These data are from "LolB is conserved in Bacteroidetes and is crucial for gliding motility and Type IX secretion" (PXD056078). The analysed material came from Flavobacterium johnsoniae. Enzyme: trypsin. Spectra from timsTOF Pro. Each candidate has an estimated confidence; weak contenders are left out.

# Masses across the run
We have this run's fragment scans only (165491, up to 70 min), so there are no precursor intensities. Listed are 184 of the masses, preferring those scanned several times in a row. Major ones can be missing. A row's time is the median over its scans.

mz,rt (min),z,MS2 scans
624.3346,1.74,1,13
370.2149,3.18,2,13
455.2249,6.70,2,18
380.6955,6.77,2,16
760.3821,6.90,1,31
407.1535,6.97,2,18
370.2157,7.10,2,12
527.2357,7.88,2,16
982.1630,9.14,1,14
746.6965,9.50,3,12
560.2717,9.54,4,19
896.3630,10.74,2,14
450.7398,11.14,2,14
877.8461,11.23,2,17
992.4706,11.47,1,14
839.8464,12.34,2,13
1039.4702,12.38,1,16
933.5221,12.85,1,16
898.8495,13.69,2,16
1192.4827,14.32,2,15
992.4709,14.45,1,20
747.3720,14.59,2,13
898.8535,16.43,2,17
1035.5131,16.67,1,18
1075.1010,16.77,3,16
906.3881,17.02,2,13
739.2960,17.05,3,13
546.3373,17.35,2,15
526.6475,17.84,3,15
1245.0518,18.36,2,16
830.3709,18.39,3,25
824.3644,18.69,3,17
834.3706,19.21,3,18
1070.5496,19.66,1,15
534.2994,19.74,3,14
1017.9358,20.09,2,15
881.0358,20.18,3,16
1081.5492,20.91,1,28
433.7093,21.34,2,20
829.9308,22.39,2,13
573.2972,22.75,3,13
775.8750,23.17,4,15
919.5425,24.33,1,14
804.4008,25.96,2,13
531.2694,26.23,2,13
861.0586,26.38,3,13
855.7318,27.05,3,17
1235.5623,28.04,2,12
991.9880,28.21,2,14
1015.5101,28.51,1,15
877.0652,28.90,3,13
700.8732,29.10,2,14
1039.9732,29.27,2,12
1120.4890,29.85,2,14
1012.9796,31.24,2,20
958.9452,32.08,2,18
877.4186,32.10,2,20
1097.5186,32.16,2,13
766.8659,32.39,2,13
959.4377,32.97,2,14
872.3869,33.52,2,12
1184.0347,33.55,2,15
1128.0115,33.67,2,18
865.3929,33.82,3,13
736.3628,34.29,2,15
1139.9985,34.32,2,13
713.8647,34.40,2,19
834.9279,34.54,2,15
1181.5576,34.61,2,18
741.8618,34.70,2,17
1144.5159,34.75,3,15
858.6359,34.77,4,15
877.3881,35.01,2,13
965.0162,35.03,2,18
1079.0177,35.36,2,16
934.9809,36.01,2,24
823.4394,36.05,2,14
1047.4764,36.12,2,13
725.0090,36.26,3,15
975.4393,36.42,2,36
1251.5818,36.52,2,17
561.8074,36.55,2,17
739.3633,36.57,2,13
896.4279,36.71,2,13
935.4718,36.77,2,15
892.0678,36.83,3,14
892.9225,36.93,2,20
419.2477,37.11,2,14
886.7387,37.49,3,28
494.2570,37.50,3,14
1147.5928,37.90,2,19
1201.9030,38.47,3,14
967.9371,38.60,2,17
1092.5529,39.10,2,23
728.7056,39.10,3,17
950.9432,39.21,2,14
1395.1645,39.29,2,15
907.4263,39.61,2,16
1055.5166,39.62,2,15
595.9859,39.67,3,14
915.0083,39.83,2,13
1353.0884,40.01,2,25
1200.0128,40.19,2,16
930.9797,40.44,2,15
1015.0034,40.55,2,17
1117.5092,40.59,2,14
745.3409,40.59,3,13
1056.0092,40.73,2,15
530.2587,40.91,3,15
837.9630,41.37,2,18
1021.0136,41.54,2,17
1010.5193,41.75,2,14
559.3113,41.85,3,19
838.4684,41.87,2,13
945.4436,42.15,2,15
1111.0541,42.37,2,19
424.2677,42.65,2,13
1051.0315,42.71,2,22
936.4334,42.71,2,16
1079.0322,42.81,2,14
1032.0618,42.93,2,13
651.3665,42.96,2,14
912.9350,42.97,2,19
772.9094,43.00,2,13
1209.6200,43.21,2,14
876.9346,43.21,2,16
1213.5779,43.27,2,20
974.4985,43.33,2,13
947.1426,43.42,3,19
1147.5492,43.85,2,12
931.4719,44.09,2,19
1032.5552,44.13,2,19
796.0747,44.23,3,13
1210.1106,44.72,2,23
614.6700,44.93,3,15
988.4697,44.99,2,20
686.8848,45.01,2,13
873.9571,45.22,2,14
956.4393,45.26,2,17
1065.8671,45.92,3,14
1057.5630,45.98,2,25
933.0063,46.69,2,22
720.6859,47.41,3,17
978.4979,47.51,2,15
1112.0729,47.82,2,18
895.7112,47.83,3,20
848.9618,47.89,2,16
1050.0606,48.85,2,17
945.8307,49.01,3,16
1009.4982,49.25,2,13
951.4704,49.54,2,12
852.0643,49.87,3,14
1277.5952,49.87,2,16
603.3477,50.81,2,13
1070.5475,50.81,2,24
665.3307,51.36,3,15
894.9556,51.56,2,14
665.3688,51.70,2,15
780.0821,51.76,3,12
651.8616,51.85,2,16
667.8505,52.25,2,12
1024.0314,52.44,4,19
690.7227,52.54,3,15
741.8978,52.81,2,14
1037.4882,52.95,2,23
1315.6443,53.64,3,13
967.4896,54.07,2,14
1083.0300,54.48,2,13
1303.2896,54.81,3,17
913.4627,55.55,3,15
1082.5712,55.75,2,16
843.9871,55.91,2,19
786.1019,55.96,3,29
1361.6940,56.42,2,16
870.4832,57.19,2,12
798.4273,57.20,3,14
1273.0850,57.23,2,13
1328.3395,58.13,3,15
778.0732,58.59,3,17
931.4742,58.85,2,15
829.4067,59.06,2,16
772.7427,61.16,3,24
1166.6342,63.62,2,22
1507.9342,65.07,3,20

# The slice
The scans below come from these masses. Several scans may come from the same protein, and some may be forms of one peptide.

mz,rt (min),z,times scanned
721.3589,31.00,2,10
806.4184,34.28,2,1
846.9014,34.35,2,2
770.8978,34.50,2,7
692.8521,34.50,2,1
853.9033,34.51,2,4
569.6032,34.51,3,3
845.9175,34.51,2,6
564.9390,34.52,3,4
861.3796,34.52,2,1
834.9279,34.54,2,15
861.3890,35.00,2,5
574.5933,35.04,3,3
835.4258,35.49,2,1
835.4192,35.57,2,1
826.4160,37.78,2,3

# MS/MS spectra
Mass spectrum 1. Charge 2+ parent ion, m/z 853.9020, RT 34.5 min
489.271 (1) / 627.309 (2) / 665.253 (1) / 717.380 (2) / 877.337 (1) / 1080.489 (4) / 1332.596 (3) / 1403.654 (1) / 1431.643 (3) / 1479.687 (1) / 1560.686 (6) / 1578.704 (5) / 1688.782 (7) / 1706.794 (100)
Annotated peaks:
489.271  y4
717.380  y6 +EV
1080.489  y9 +PD(ca)I
627.309  b7
877.337  b9 +PD(ca)
1431.643  b14
1560.686  b15 +E
1403.654  a14
1706.794  precursor
Suggested sequence: GAVGINDPDIEVNVEK and a calcium ion in place of two protons (+37.947 Da), position not fixed by the fragments
Confidence: 0.90
From: Chemotaxis protein MotB (SAMN05444388_11065, A0A1M5SNU0)

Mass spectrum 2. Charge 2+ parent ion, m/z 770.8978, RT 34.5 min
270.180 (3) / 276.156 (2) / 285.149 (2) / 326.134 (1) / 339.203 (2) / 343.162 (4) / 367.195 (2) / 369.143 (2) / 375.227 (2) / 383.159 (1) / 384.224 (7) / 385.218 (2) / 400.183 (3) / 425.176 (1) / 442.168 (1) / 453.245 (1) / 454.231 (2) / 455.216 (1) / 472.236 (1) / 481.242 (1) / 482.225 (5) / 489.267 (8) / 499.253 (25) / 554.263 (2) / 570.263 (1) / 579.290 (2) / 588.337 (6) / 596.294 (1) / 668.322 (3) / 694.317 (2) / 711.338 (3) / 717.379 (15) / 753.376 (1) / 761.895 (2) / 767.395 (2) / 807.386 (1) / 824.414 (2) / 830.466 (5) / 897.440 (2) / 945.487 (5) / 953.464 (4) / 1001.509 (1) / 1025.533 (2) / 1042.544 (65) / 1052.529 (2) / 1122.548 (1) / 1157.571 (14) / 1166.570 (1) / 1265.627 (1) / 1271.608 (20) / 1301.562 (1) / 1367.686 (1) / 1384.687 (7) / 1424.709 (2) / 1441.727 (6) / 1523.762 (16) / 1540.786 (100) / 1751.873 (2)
Compared with scan 1, this peptide measures about 166.01 Da lighter. The peaks in common include that scan's y4 and y6. Moved by the same mass: that scan's b9 to 711.338 (b7 here), b14 to 1265.627 (b12 here).
Annotated peaks:
276.156  y2 +EK
375.227  y3 +V
489.267  y4 +N
588.337  y5 +V
717.379  y6 +E
830.466  y7 +I
945.487  y8 +D
1042.544  y9 +P
1157.571  y10 +D
579.290  y10^2+
1271.608  y11 +N
1384.687  y12 +I
1441.727  y13 +G
270.180  b3 +VGI
384.224  b4 +N
499.253  b5 +D
596.294  b6 +P
711.338  b7 +D
824.414  b8 +I
953.464  b9 +E
1052.529  b10 +V
1166.570  b11 +N
1265.627  b12 +V
472.236  y4-17
1025.533  y9-17
1367.686  y12-17
1424.709  y13-17
367.195  b4-17
481.242  b5-18
482.225  b5-17
694.317  b7-17
807.386  b8-17
761.895  precursor-18^2+
1540.786  precursor
343.162  internal IND
400.183  internal GIND
455.216  internal PDIE
668.322  internal PDIEVN
Suggested sequence: VGINDPDIEVNVEK
Confidence: 0.99
From: Chemotaxis protein MotB (SAMN05444388_11065, A0A1M5SNU0)

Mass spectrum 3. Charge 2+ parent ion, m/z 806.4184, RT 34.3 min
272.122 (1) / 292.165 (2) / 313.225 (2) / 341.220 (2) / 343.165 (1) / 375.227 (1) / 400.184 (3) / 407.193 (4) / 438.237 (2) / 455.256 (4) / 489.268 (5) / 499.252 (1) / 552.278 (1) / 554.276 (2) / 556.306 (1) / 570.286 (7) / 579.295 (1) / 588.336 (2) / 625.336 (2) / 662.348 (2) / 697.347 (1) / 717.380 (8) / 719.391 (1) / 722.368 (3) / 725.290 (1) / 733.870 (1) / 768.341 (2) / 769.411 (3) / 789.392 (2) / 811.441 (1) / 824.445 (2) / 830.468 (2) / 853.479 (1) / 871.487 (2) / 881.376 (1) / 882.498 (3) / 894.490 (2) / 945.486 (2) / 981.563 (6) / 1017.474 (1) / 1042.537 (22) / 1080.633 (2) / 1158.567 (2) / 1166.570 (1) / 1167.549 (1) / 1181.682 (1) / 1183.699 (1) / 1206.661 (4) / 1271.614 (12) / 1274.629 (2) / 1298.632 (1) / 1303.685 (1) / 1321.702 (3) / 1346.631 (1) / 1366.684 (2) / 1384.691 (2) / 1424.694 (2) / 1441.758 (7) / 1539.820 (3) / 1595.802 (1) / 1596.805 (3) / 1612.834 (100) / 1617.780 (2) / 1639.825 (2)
Compared with scan 2, the neutral mass is about 71.04 Da heavier. The peaks in common include that scan's y5, y6, y7, y8, y9, y10^2+, y11 and y12. Shifted by that mass: scan 2's b3 to 341.220 (b4 here), b4 to 455.256 (b5 here), b5 to 570.286 (b6 here).
Annotated peaks:
375.227  y3 +VEK
489.268  y4 +N
588.336  y5 +V
717.380  y6 +E
830.468  y7 +I
945.486  y8 +D
1042.537  y9 +P
579.295  y10^2+ +D
1271.614  y11 +N
1384.691  y12 +I
341.220  b4
455.256  b5 +N
570.286  b6 +D
1366.684  y12-18
1424.694  y13-17
438.237  b5-17
552.278  b6-18
313.225  a4
400.184  internal GIND
Suggested sequence: AVGINDPDIEVNVEK
Confidence: 0.99
From: Chemotaxis protein MotB (SAMN05444388_11065, A0A1M5SNU0)

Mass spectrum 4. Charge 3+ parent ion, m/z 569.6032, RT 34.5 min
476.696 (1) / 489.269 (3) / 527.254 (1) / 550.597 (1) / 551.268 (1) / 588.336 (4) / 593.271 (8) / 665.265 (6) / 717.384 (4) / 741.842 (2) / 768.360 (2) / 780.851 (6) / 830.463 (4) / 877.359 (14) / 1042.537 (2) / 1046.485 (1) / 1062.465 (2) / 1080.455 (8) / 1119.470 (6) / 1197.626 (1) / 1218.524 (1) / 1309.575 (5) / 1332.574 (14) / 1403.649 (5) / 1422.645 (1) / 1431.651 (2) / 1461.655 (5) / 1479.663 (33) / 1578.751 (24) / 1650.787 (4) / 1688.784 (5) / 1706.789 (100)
The same neutral mass as scan 1, at another charge and at about the same time. A modification may sit on another residue here, which would move the fragments between the two sites. Shared peaks include scan 1's b14, y4 and y6.
Annotated peaks:
489.269  y4
588.336  y5 +V
717.384  y6 +E
830.463  y7 +I
1042.537  y9 +PD
1309.575  y11 +ND(k)
1422.645  y12 +I
1479.663  y13 +G
1578.751  y14 +V
550.597  y15^3+ +A
665.265  b7
877.359  b9 +PD
1119.470  b11 +IE
1218.524  b12 +V
1332.574  b13 +N
1431.651  b14 +V
1461.655  y13-18
1403.649  a14
1706.789  precursor
Suggested sequence: GAVGINDPDIEVNVEK with a potassium ion in place of a proton (+37.956 Da) (unlocalised)
Confidence: 0.90
From: Chemotaxis protein MotB (SAMN05444388_11065, A0A1M5SNU0)

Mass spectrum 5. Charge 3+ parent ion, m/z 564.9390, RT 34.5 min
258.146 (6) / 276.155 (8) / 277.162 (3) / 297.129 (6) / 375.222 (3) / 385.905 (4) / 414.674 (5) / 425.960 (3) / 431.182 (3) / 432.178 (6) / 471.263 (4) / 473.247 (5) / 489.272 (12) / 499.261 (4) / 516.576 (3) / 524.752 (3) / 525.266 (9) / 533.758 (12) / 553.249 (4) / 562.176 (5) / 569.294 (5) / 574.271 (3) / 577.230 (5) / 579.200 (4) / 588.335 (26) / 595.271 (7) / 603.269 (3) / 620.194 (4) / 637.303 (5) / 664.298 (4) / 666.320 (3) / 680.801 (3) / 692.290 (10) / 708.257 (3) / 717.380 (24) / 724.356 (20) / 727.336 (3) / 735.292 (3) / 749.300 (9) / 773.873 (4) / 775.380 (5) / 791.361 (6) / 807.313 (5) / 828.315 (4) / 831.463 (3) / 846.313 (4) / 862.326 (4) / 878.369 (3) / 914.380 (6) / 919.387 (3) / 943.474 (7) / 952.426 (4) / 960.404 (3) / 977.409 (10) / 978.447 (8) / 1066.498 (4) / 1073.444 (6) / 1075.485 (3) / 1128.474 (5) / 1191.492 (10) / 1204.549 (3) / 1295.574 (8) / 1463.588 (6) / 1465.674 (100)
Compared with scan 4, this peptide measures about 13.99 Da lighter. Shared peaks include scan 4's y4, y5 and y6. Moved by the same mass: scan 4's b12 to 1204.549, y11 to 1295.574, y13 to 1465.674.
Annotated peaks:
276.155  y2 +EK
375.222  y3 +V
489.272  y4 +N
588.335  y5 +V
717.380  y6 +E
1066.498  y9 +PD(al)I
533.758  y9^2+
1295.574  y11 +ND
1465.674  y13 +GI
724.356  b8
1204.549  b12
258.146  y2-18
471.263  y4-18
952.426  y8-17
524.752  y9-18^2+
773.873  y14-18^2+
846.313  b9-17
Suggested sequence: GAVGINDPDIEVNVEK plus an aluminium ion in place of three protons (+23.958 Da), site not determined
Confidence: 0.90
From: Chemotaxis protein MotB (SAMN05444388_11065, A0A1M5SNU0)

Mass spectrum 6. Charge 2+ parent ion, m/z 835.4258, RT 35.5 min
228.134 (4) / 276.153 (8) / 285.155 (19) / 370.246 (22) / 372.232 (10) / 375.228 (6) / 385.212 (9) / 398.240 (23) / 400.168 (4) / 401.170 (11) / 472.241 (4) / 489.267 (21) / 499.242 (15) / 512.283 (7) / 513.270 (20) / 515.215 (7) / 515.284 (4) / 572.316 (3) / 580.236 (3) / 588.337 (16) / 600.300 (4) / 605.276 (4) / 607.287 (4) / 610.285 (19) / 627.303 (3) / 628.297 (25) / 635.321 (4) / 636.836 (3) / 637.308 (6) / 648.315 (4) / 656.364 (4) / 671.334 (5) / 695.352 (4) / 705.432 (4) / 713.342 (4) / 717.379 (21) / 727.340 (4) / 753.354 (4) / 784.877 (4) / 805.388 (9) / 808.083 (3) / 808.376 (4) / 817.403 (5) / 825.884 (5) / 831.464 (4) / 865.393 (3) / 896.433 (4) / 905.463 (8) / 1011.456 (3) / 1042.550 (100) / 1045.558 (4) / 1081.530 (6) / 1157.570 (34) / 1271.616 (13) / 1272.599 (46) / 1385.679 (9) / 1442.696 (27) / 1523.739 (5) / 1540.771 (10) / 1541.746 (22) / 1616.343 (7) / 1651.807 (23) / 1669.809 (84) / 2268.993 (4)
Against scan 5, this peptide measures about 22.96 Da lighter. Recurring here: that scan's y2, y3, y4, y5 and y6. Shifted by that mass: that scan's y11 to 1272.599, y13 to 1442.696.
Annotated peaks:
276.153  y2 +EK
375.228  y3 +V
489.267  y4 +N
588.337  y5 +V
717.379  y6 +E
1042.550  y9 +PDI
1157.570  y10 +D
1272.599  y11 +N(deam)
1385.679  y12 +I
1442.696  y13 +G
1541.746  y14 +V
228.134  b3 +GAV
285.155  b4 +G
398.240  b5 +I
513.270  b6 +N(deam)
628.297  b7 +D
1523.739  b15
472.241  y4-17
713.342  y13-17^2+
610.285  b7-18
370.246  a5
600.300  a7
401.170  internal GIN(deam)D
Suggested sequence: GAVGIN(deam)DPDIEVNVEK
Confidence: 0.98
From: Chemotaxis protein MotB (SAMN05444388_11065, A0A1M5SNU0)

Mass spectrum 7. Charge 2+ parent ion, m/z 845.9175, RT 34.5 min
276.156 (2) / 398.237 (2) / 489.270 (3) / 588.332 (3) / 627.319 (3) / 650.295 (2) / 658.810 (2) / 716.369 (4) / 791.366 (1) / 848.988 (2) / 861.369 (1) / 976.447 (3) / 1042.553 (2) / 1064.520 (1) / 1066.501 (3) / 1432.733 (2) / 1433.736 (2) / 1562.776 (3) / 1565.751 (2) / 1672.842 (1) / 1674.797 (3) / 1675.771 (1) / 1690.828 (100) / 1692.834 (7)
Annotated peaks:
276.156  y2 +EK
489.270  y4 +NV
588.332  y5 +V
1064.520  y9
1562.776  y14
398.237  b5
627.319  b7 +ND
861.369  b9 +PD(na)
1690.828  precursor
Suggested sequence: GAVGINDPDIEVNVEK + a sodium ion in place of a proton (+21.982 Da) (site open)
Confidence: 0.40
Alternative assignments: none of these (0.60)
From: Chemotaxis protein MotB (SAMN05444388_11065, A0A1M5SNU0), if the peptide is right

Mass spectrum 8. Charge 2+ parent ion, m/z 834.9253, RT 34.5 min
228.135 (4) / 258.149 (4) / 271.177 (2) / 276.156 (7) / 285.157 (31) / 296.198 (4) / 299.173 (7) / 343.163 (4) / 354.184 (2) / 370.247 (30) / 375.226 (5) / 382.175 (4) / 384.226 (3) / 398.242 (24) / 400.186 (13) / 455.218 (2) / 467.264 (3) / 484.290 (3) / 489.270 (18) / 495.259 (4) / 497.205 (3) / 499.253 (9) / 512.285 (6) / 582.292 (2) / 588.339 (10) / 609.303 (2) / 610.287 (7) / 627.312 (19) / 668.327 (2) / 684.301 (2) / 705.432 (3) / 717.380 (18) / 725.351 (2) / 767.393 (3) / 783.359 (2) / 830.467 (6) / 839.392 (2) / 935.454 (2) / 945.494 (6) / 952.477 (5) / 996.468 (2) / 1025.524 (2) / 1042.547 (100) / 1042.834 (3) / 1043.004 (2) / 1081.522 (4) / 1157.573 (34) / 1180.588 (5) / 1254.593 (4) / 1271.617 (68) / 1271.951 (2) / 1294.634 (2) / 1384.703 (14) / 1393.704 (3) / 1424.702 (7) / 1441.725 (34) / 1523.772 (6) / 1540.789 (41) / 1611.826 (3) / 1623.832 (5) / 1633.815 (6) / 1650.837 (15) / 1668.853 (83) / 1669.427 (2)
Relative to scan 6, the neutral mass is about 1.00 Da lighter. The peaks in common include scan 6's b5, y2, y3, y4, y5, y6, y9 and y10. Moved by the same mass: scan 6's y11 to 1271.617, y12 to 1384.703, y13 to 1441.725.
Annotated peaks:
276.156  y2 +EK
375.226  y3 +V
489.270  y4 +N
588.339  y5 +V
717.380  y6 +E
830.467  y7 +I
945.494  y8 +D
1042.547  y9 +P
1157.573  y10 +D
1271.617  y11 +N
1384.703  y12 +I
1441.725  y13 +G
1540.789  y14 +V
1611.826  y15 +A
228.135  b3 +GAV
285.157  b4 +G
398.242  b5 +I
512.285  b6 +N
627.312  b7 +D
839.392  b9 +PD
952.477  b10 +I
1081.522  b11 +E
1180.588  b12 +V
1294.634  b13 +N
1393.704  b14 +V
258.149  y2-18
1025.524  y9-17
1254.593  y11-17
1424.702  y13-17
1523.772  y14-17
495.259  b6-17
609.303  b7-18
610.287  b7-17
935.454  b10-17
370.247  a5
484.290  a6
1668.853  precursor
343.163  internal IND
384.226  internal VGIN
400.186  internal GIND
455.218  internal PDIE
668.327  internal PDIEVN
Suggested sequence: GAVGINDPDIEVNVEK
Confidence: 0.99
From: Chemotaxis protein MotB (SAMN05444388_11065, A0A1M5SNU0)

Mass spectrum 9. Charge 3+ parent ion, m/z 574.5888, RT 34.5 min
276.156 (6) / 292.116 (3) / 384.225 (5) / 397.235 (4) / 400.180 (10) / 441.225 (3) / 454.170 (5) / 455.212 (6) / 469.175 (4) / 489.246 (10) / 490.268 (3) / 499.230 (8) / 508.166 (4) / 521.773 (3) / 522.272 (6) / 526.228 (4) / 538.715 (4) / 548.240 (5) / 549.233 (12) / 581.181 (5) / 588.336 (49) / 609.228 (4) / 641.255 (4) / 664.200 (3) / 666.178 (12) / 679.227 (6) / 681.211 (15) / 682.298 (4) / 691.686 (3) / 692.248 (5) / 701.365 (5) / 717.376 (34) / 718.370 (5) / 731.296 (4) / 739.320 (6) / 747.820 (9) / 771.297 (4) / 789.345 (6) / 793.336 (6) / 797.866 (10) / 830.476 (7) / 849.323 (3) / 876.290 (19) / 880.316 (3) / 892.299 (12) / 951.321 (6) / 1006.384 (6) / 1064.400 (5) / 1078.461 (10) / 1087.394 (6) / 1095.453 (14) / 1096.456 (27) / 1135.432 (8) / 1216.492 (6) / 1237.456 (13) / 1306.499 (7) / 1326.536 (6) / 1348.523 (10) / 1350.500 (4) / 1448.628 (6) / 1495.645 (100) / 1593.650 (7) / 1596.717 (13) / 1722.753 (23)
Annotated peaks:
276.156  y2 +EK
588.336  y5 +VNV
717.376  y6 +E
830.476  y7 +I
521.773  y9^2+ +PD
747.820  y13^2+
892.299  b9
1306.499  y11-18
1216.492  b12-17
384.225  internal VGIN
455.212  internal PDIE
Suggested sequence: GAVGINDPDIEVNVEK and an iron(III) ion in place of three protons (+52.911 Da), position not fixed by the fragments
Confidence: 0.40
Alternative assignments: none of these (0.60)
From: Chemotaxis protein MotB (SAMN05444388_11065, A0A1M5SNU0), if the peptide is right

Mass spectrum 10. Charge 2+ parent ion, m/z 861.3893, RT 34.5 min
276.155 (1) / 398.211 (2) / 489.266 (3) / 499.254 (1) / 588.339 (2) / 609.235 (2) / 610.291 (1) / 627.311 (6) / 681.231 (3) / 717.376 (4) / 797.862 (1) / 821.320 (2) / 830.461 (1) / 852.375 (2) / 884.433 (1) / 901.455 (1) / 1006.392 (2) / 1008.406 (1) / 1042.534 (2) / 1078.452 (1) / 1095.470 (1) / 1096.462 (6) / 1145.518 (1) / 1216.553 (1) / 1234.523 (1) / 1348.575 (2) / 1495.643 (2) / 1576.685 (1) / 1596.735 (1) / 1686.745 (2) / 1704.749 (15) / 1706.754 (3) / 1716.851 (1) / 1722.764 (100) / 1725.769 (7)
Annotated peaks:
276.155  y2 +EK
489.266  y4 +NV
588.339  y5 +V
717.376  y6 +E
830.461  y7 +I
627.311  b7
852.375  precursor-18^2+
Suggested sequence: GAVGINDPDIEVNVEK with an iron(III) ion in place of three protons (+52.911 Da); the site is not settled
Confidence: 0.40
Alternative assignments: none of these (0.60)
From: Chemotaxis protein MotB (SAMN05444388_11065, A0A1M5SNU0), if the peptide is right

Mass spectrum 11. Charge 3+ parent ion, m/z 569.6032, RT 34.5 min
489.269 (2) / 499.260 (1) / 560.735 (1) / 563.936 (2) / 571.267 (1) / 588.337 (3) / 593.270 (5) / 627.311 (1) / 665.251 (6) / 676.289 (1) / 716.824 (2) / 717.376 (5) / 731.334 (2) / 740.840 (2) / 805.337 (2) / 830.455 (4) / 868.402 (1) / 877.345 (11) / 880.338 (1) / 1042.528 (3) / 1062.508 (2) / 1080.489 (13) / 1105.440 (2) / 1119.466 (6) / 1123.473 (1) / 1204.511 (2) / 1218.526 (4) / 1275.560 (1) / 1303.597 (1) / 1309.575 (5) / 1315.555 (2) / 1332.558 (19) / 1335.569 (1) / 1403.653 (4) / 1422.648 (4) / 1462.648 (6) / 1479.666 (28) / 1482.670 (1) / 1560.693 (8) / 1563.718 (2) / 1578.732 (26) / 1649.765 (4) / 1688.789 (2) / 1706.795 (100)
Same neutral mass as scan 1, at another charge and at about the same time. A modification may sit on another residue here, which would move the fragments between the two sites. Shared peaks include that scan's b9, b15, y4 and y6.
Annotated peaks:
489.269  y4
588.337  y5 +V
717.376  y6 +E
830.455  y7 +I
1042.528  y9 +PD
1309.575  y11 +ND(ca)
1422.648  y12 +I
1479.666  y13 +G
1578.732  y14 +V
1649.765  y15 +A
665.251  b7
877.345  b9 +PD
1119.466  b11 +IE
1218.526  b12 +V
1332.558  b13 +N
1560.693  b15 +VE
1462.648  y13-17
731.334  y13-18^2+
1315.555  b13-17
563.936  precursor-17^3+
1706.795  precursor
Suggested sequence: GAVGINDPDIEVNVEK with a calcium ion in place of two protons (+37.947 Da) (unlocalised)
Confidence: 0.90
From: Chemotaxis protein MotB (SAMN05444388_11065, A0A1M5SNU0)

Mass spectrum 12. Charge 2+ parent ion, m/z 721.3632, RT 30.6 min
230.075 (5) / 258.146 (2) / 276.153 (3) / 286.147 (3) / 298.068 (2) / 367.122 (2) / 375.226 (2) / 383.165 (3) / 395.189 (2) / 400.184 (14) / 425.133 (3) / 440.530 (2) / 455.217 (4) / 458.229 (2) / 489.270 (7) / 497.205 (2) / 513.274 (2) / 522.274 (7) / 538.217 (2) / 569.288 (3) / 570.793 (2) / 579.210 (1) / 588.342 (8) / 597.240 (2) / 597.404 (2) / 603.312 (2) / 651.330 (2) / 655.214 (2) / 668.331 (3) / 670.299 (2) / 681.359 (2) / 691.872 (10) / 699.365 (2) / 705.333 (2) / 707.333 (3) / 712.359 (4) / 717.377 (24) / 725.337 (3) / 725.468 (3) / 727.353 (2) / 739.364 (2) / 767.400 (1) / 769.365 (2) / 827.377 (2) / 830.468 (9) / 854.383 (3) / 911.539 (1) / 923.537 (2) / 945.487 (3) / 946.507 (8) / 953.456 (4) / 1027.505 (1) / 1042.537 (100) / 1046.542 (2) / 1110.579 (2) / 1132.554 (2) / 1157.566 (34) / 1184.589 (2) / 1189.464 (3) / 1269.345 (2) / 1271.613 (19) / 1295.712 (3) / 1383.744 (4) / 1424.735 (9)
Against scan 2, this peptide measures about 99.07 Da lighter. Recurring here: scan 2's y4, y5, y6, y7, y8, y9, y10 and y11. Moved by the same mass: scan 2's b5 to 400.184 (b4 here), b8 to 725.337 (b7 here), b9 to 854.383 (b8 here), b10 to 953.456 (b9 here).
Annotated peaks:
276.153  y2 +EK
375.226  y3 +V
489.270  y4 +N
588.342  y5 +V
717.377  y6 +E
830.468  y7 +I
945.487  y8 +D
1042.537  y9 +P
1157.566  y10 +D
1271.613  y11 +N
400.184  b4
725.337  b7 +PDI
854.383  b8 +E
953.456  b9 +V
258.146  y2-18
699.365  y6-18
707.333  b7-18
712.359  precursor-18^2+
230.075  internal ND
Suggested sequence: GINDPDIEVNVEK
Confidence: 0.99
From: Chemotaxis protein MotB (SAMN05444388_11065, A0A1M5SNU0)

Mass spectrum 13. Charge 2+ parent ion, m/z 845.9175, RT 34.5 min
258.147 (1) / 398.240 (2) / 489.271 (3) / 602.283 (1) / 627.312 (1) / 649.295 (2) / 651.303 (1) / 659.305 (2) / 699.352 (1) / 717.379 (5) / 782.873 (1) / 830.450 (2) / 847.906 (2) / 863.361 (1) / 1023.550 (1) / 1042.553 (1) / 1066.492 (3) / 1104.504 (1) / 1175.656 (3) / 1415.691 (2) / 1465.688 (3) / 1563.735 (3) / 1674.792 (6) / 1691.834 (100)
Annotated peaks:
489.271  y4
717.379  y6 +EV
830.450  y7 +I
1042.553  y9 +PD
398.240  b5
649.295  b7 +ND(na)
1415.691  b14
258.147  y2-18
Suggested sequence: GAVGINDPDIEVNVEK plus a sodium ion in place of a proton (+21.982 Da), site not determined
Confidence: 0.40
Alternative assignments: none of these (0.60)
From: Chemotaxis protein MotB (SAMN05444388_11065, A0A1M5SNU0), if the peptide is right

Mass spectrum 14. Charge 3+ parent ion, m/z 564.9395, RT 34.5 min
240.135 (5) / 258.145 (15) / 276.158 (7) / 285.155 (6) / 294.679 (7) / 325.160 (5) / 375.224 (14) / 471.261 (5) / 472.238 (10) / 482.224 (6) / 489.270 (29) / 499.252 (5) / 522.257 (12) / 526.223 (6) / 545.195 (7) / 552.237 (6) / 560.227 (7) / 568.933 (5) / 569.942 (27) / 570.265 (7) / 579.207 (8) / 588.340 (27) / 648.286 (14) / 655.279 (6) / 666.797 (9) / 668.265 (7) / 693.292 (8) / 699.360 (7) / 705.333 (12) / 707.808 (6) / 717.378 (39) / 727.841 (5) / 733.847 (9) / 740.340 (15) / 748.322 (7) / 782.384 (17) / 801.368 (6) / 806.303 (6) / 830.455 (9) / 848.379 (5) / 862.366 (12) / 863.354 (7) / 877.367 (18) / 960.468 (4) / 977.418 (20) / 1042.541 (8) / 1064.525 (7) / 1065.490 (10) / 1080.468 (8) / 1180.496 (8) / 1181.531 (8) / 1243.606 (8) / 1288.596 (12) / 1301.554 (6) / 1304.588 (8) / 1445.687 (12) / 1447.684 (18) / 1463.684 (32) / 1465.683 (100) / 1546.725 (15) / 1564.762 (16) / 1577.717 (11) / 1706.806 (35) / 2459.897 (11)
The same precursor as scan 5 and at about the same time. A modification may sit on another residue here, which would move the fragments between the two sites. Recurring here: that scan's y2, y3, y4, y5, y6 and y13.
Annotated peaks:
276.158  y2 +EK
375.224  y3 +V
489.270  y4 +N
588.340  y5 +V
717.378  y6 +E
830.455  y7 +I
1042.541  y9 +PD
1181.531  y10 +D(al)
648.286  y11^2+ +N
1465.683  y13 +GI
1564.762  y14 +V
522.257  y14^3+
285.155  b4
748.322  b8
863.354  b9 +D
1546.725  b15
258.145  y2-18
471.261  y4-18
472.238  y4-17
699.360  y6-18
1447.684  y13-18
1301.554  b13-17
Suggested sequence: GAVGINDPDIEVNVEK and an aluminium ion in place of three protons (+23.958 Da), position not fixed by the fragments
Confidence: 0.90
From: Chemotaxis protein MotB (SAMN05444388_11065, A0A1M5SNU0)

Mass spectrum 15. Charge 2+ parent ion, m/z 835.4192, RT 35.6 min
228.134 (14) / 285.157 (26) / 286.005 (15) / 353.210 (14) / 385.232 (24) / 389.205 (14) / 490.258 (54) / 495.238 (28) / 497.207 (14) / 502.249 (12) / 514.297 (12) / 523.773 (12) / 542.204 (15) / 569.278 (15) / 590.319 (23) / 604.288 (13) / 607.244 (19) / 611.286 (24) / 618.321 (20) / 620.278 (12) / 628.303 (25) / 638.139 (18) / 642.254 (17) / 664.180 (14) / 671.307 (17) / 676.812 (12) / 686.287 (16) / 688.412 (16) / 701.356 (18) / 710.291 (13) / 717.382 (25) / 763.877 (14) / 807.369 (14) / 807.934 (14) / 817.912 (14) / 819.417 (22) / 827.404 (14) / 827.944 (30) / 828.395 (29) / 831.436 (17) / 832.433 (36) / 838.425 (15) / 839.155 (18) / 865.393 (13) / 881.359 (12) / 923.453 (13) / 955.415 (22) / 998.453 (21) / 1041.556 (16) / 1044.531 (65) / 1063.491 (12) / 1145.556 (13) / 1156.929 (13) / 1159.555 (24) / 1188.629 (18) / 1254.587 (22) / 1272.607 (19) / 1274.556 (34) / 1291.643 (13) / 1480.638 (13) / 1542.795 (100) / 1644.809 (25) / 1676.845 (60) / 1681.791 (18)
Annotated peaks:
717.382  y6
1272.607  y11
228.134  b3 +GAV
285.157  b4 +G
628.303  b7 +IN(deam)D
1254.587  y11-18
Suggested sequence: GAVGIN(deam)DPDIEVNVEK
Confidence: 0.45
Alternative assignments: none of these (0.55)
From: Chemotaxis protein MotB (SAMN05444388_11065, A0A1M5SNU0), if the peptide is right

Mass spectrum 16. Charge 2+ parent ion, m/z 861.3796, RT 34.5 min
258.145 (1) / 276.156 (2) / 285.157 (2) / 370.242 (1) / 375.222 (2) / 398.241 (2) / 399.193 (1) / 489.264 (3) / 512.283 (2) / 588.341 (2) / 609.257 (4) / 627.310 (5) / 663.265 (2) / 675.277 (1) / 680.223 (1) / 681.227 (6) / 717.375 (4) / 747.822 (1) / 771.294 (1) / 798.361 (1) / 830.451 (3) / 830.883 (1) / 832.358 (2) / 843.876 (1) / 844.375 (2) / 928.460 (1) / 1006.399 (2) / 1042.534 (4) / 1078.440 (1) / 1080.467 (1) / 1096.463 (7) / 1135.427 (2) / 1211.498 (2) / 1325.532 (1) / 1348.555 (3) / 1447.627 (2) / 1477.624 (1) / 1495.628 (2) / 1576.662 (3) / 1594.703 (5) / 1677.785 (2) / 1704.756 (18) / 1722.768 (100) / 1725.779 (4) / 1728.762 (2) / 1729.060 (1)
Against scan 8, this peptide measures about 52.91 Da heavier. Shared peaks include that scan's b6, y2, y3, y4, y5, y6, y7 and y9. Moved by the same mass: scan 8's b7 to 680.223.
Annotated peaks:
276.156  y2 +EK
375.222  y3 +V
489.264  y4 +N
588.341  y5 +V
717.375  y6 +E
830.451  y7 +I
1042.534  y9 +PD
747.822  y13^2+
285.157  b4
398.241  b5 +I
512.283  b6 +N
680.223  b7 +D(fe)
258.145  y2-18
928.460  y8-17
1477.624  y13-17
1576.662  y14-17
Suggested sequence: GAVGINDPDIEVNVEK + an iron(III) ion in place of three protons (+52.911 Da) (site open)
Confidence: 0.90
From: Chemotaxis protein MotB (SAMN05444388_11065, A0A1M5SNU0)

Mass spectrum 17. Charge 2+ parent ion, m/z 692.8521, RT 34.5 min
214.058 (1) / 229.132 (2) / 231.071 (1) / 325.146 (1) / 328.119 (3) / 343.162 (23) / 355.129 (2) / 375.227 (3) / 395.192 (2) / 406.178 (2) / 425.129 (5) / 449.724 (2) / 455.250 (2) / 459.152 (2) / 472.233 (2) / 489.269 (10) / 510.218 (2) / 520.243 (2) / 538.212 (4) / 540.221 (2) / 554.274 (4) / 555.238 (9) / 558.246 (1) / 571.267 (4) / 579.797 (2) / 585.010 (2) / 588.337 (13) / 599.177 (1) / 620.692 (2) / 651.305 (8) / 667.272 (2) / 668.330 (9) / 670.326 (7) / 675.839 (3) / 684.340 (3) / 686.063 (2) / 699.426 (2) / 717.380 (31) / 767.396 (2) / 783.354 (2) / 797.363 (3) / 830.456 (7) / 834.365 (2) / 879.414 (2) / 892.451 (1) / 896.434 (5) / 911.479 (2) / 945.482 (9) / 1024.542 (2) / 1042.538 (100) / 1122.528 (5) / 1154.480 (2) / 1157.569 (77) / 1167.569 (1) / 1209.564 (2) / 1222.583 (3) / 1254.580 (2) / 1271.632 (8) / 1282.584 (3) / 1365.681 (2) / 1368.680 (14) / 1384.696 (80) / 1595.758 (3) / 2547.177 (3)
Compared with scan 12, the neutral mass is about 57.02 Da lighter. Recurring here: scan 12's y4, y5, y6, y7, y8, y9, y10 and y11. Shifted by that mass: scan 12's b4 to 343.162 (b3 here), b7 to 668.330 (b6 here), b8 to 797.363 (b7 here), b9 to 896.434 (b8 here).
Annotated peaks:
375.227  y3 +VEK
489.269  y4 +N
588.337  y5 +V
717.380  y6 +E
830.456  y7 +I
945.482  y8 +D
1042.538  y9 +P
1157.569  y10 +D
1271.632  y11 +N
343.162  b3 +IND
555.238  b5 +PD
668.330  b6 +I
797.363  b7 +E
896.434  b8 +V
472.233  y4-17
1024.542  y9-18
1254.580  y11-17
325.146  b3-18
538.212  b5-17
651.305  b6-17
879.414  b8-17
684.340  precursor-17^2+
1384.696  precursor
Suggested sequence: INDPDIEVNVEK
Confidence: 0.99
From: Chemotaxis protein MotB (SAMN05444388_11065, A0A1M5SNU0)

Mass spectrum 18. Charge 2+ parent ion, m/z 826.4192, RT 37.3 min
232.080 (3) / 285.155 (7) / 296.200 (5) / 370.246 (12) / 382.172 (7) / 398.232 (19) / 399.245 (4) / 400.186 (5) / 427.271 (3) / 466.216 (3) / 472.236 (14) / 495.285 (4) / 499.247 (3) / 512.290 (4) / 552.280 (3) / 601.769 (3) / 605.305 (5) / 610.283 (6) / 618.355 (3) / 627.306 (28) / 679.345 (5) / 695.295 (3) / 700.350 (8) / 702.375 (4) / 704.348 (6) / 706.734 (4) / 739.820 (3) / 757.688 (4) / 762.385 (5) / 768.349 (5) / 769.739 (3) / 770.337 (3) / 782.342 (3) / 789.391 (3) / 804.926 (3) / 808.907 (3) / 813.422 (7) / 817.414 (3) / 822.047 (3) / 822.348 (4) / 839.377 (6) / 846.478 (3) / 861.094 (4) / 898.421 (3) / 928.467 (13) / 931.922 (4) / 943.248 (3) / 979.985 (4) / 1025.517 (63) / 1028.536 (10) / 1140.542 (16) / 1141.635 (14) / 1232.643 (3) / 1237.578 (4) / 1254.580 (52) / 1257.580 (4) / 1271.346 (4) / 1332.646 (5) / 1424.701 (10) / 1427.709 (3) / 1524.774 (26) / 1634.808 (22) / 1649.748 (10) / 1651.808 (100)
Relative to scan 8, this peptide measures about 17.01 Da lighter. Shared peaks include scan 8's b4, b5, b6, b7 and b9. Shifted by that mass: scan 8's y8 to 928.467, y9 to 1025.517, y10 to 1140.542, y11 to 1254.580, y13 to 1424.701.
Annotated peaks:
472.236  y4
700.350  y6 +EV
813.422  y7 +I
928.467  y8 +D
1025.517  y9 +P
1140.542  y10 +D
1254.580  y11 +N
1424.701  y13 +GI
762.385  y14^2+ +V
285.155  b4
398.232  b5 +I
512.290  b6 +N
627.306  b7 +D
839.377  b9 +PD
1237.578  y11-17
704.348  y13-17^2+
789.391  y15-17^2+
610.283  b7-17
822.348  b9-17
370.246  a5
817.414  precursor-18^2+
1651.808  precursor
Suggested sequence: GAVGINDPDIEVN(-nh3)VEK
Confidence: 0.70
Alternative assignments: none of these (0.30)
From: Chemotaxis protein MotB (SAMN05444388_11065, A0A1M5SNU0), if the peptide is right

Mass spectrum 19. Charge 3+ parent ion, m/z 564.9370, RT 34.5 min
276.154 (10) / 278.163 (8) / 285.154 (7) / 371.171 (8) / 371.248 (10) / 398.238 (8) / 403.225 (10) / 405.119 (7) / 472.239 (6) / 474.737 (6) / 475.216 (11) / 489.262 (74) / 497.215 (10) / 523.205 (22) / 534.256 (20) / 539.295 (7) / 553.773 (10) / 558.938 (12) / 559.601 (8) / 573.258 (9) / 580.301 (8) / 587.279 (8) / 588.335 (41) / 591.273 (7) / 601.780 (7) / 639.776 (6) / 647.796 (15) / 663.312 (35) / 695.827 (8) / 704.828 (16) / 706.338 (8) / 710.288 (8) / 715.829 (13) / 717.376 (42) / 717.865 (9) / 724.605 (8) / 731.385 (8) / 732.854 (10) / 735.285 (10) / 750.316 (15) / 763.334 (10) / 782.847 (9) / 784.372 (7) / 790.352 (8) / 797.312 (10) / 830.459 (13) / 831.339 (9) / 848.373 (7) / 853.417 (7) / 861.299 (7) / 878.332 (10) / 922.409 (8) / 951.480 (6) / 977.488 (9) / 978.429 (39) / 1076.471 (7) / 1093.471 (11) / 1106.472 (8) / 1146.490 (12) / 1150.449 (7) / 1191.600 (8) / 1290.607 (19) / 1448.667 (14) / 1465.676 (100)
The same precursor as scan 5 and at about the same time. A modification may sit on another residue here, which would move the fragments between the two sites. Recurring here: scan 5's y2, y4, y5, y6 and y13.
Annotated peaks:
276.154  y2 +EK
489.262  y4 +NV
588.335  y5 +V
717.376  y6 +E
830.459  y7 +I
591.273  y10^2+ +D(al)PD
704.828  y12^2+ +IN
1465.676  y13 +G
285.154  b4
398.238  b5 +I
472.239  y4-17
639.776  y11-17^2+
695.827  y12-18^2+
558.938  precursor-18^3+
Suggested sequence: GAVGINDPDIEVNVEK, carrying an aluminium ion in place of three protons (+23.958 Da) at an undetermined site
Confidence: 0.90
From: Chemotaxis protein MotB (SAMN05444388_11065, A0A1M5SNU0)

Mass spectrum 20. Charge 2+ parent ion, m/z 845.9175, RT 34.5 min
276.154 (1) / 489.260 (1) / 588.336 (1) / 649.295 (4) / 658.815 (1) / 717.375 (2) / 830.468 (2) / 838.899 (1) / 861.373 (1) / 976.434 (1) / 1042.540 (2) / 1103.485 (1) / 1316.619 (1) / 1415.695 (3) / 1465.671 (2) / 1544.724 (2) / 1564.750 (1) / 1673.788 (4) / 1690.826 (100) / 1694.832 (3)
Annotated peaks: nothing assigned
Suggested sequence: unknown

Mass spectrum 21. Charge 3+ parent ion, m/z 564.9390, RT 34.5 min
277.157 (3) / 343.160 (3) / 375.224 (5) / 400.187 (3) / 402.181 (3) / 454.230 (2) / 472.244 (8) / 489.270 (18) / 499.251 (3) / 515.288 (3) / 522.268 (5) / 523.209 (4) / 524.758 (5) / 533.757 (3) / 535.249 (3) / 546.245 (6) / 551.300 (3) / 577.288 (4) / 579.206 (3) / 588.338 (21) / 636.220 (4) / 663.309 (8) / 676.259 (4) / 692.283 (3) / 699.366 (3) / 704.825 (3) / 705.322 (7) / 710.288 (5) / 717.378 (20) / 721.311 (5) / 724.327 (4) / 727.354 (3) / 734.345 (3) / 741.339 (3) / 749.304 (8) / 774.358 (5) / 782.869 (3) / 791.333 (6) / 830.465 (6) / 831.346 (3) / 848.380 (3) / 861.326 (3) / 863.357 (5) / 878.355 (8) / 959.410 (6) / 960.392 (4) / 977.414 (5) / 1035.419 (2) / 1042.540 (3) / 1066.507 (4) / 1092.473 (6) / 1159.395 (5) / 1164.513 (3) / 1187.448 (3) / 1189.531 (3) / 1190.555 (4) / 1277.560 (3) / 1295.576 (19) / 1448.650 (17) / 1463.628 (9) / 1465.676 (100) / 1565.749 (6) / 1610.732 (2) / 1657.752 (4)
Same precursor as scan 5 and at about the same time. Recurring here: scan 5's y3, y4, y5, y6, y9, y9^2+, y11 and y13.
Annotated peaks:
375.224  y3 +VEK
489.270  y4 +N
588.338  y5 +V
717.378  y6 +E
830.465  y7 +I
1066.507  y9 +PD(al)
533.757  y9^2+
1295.576  y11 +ND
704.825  y12^2+ +I
1465.676  y13 +G
782.869  y14^2+ +V
863.357  b9
472.244  y4-17
699.366  y6-18
524.758  y9-18^2+
1164.513  y10-17
1277.560  y11-18
1448.650  y13-17
724.327  y13-18^2+
774.358  y14-17^2+
959.410  b10-17
343.160  internal IND
400.187  internal GIND
692.283  internal PD(al)IEVN
Suggested sequence: GAVGINDPDIEVNVEK, carrying an aluminium ion in place of three protons (+23.958 Da) at an undetermined site
Confidence: 0.90
From: Chemotaxis protein MotB (SAMN05444388_11065, A0A1M5SNU0)

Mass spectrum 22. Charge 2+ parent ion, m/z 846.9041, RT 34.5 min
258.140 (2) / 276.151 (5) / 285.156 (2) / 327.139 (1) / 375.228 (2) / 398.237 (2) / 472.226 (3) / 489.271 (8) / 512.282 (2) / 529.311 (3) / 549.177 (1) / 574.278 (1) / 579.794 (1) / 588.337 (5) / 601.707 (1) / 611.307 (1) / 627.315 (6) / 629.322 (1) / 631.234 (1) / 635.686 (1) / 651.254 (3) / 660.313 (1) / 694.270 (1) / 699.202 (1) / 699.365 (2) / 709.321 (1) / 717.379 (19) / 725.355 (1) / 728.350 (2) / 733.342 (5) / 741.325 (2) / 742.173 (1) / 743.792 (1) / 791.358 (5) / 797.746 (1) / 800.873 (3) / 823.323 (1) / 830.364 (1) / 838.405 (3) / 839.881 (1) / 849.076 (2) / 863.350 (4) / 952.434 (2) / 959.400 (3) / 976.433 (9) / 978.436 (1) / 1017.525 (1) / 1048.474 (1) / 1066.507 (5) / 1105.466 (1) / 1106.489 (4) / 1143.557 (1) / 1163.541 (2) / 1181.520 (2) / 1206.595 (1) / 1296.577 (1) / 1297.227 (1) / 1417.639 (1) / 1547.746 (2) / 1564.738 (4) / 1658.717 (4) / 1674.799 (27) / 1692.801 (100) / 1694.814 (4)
Same neutral mass as scan 5, at another charge and at about the same time. Recurring here: scan 5's y2, y3, y4, y5, y6 and y9.
Annotated peaks:
276.151  y2 +EK
375.228  y3 +V
489.271  y4 +N
588.337  y5 +V
717.379  y6 +E
1066.507  y9 +PD(al)I
1181.520  y10 +D
733.342  y13^2+ +GIN
1564.738  y14 +V
285.156  b4
398.237  b5 +I
512.282  b6 +N
627.315  b7 +D
863.350  b9 +PD(al)
976.433  b10 +I
1105.466  b11 +E
1417.639  b14 +VNV
258.140  y2-18
699.365  y6-18
952.434  y8-17
1048.474  y9-18
1547.746  y14-17
959.400  b10-17
838.405  precursor-17^2+
1692.801  precursor
Suggested sequence: GAVGINDPDIEVNVEK, carrying an aluminium ion in place of three protons (+23.958 Da) at an undetermined site
Confidence: 0.90
From: Chemotaxis protein MotB (SAMN05444388_11065, A0A1M5SNU0)

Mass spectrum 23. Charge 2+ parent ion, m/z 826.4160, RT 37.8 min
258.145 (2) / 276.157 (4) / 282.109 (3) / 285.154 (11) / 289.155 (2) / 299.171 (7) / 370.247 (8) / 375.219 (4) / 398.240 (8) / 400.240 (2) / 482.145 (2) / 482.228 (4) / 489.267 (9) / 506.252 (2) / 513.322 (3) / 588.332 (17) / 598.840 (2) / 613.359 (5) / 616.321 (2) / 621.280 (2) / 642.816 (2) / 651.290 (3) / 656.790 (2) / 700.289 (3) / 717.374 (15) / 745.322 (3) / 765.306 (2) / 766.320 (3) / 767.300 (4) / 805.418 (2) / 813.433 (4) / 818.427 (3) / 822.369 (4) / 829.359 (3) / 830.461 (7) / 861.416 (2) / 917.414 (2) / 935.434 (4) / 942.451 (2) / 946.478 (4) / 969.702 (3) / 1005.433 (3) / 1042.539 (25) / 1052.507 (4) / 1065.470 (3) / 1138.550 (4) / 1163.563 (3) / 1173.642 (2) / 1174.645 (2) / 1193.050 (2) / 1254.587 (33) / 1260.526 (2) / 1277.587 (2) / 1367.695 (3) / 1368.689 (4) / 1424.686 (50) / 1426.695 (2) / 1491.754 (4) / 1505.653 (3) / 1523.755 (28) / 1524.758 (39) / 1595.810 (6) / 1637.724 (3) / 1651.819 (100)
Relative to scan 8, the neutral mass is about 17.02 Da lighter. The peaks in common include scan 8's b5, y2, y3, y4, y5, y6, y7 and y9. Moved by the same mass: scan 8's b9 to 822.369, b12 to 1163.563, b13 to 1277.587, y11 to 1254.587, y12 to 1367.695.
Annotated peaks:
276.157  y2 +EK
375.219  y3 +V
489.267  y4 +N
588.332  y5 +V
717.374  y6 +E
830.461  y7 +I
1042.539  y9 +PD
1254.587  y11 +N(-nh3)D
1367.695  y12 +I
1424.686  y13 +G
1523.755  y14 +V
285.154  b4
398.240  b5 +I
822.369  b9
935.434  b10 +I
1163.563  b12 +EV
1277.587  b13 +N
258.145  y2-18
813.433  y7-17
370.247  a5
1651.819  precursor
1368.689  y12 iso1
1524.758  y14 iso1
Suggested sequence: GAVGIN(-nh3)DPDIEVNVEK
Confidence: 0.75
Alternative assignments: none of these (0.25)
From: Chemotaxis protein MotB (SAMN05444388_11065, A0A1M5SNU0), if the peptide is right

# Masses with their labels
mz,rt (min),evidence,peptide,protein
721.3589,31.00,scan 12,GINDPDIEVNVEK,Chemotaxis protein MotB (A0A1M5SNU0)
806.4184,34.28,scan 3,AVGINDPDIEVNVEK,Chemotaxis protein MotB (A0A1M5SNU0)
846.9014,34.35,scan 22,GAVGINDPDIEVNVEK + an aluminium ion in place of three protons (+23.958 Da) (site open),Chemotaxis protein MotB (A0A1M5SNU0)
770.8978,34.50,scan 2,VGINDPDIEVNVEK,Chemotaxis protein MotB (A0A1M5SNU0)
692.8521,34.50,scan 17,INDPDIEVNVEK,Chemotaxis protein MotB (A0A1M5SNU0)
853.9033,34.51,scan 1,GAVGINDPDIEVNVEK with a calcium ion in place of two protons (+37.947 Da) (unlocalised),Chemotaxis protein MotB (A0A1M5SNU0)
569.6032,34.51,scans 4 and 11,GAVGINDPDIEVNVEK with a calcium ion in place of two protons (+37.947 Da) (unlocalised),Chemotaxis protein MotB (A0A1M5SNU0)
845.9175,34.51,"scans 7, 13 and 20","GAVGINDPDIEVNVEK, carrying a sodium ion in place of a proton (+21.982 Da) at an undetermined site (only a guess)","Chemotaxis protein MotB (A0A1M5SNU0), if the peptide is right"
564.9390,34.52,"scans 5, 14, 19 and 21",GAVGINDPDIEVNVEK + an aluminium ion in place of three protons (+23.958 Da) (site open),Chemotaxis protein MotB (A0A1M5SNU0)
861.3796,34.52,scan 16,GAVGINDPDIEVNVEK with an iron(III) ion in place of three protons (+52.911 Da) (unlocalised),Chemotaxis protein MotB (A0A1M5SNU0)
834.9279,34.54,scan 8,GAVGINDPDIEVNVEK,Chemotaxis protein MotB (A0A1M5SNU0)
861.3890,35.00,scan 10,"GAVGINDPDIEVNVEK plus an iron(III) ion in place of three protons (+52.911 Da), site not determined (only a guess)","Chemotaxis protein MotB (A0A1M5SNU0), if the peptide is right"
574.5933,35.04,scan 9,"GAVGINDPDIEVNVEK plus an iron(III) ion in place of three protons (+52.911 Da), site not determined (only a guess)","Chemotaxis protein MotB (A0A1M5SNU0), if the peptide is right"
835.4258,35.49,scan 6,GAVGIN(deam)DPDIEVNVEK,Chemotaxis protein MotB (A0A1M5SNU0)
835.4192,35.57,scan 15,GAVGIN(deam)DPDIEVNVEK (only a guess),"Chemotaxis protein MotB (A0A1M5SNU0), if the peptide is right"
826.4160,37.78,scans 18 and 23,GAVGIN(-nh3)DPDIEVNVEK (uncertain),"Chemotaxis protein MotB (A0A1M5SNU0), if the peptide is right"

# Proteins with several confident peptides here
- Scans 1, 2, 3, 4, 5, 6, 8, 11, 12, 14, 16, 17, 19, 21 and 22: 5 peptides of Chemotaxis protein MotB (SAMN05444388_11065, A0A1M5SNU0). These scans cover residues 123-138 of its 277 residues. Scans 7, 9, 10, 13, 15, 18 and 23 may belong here too.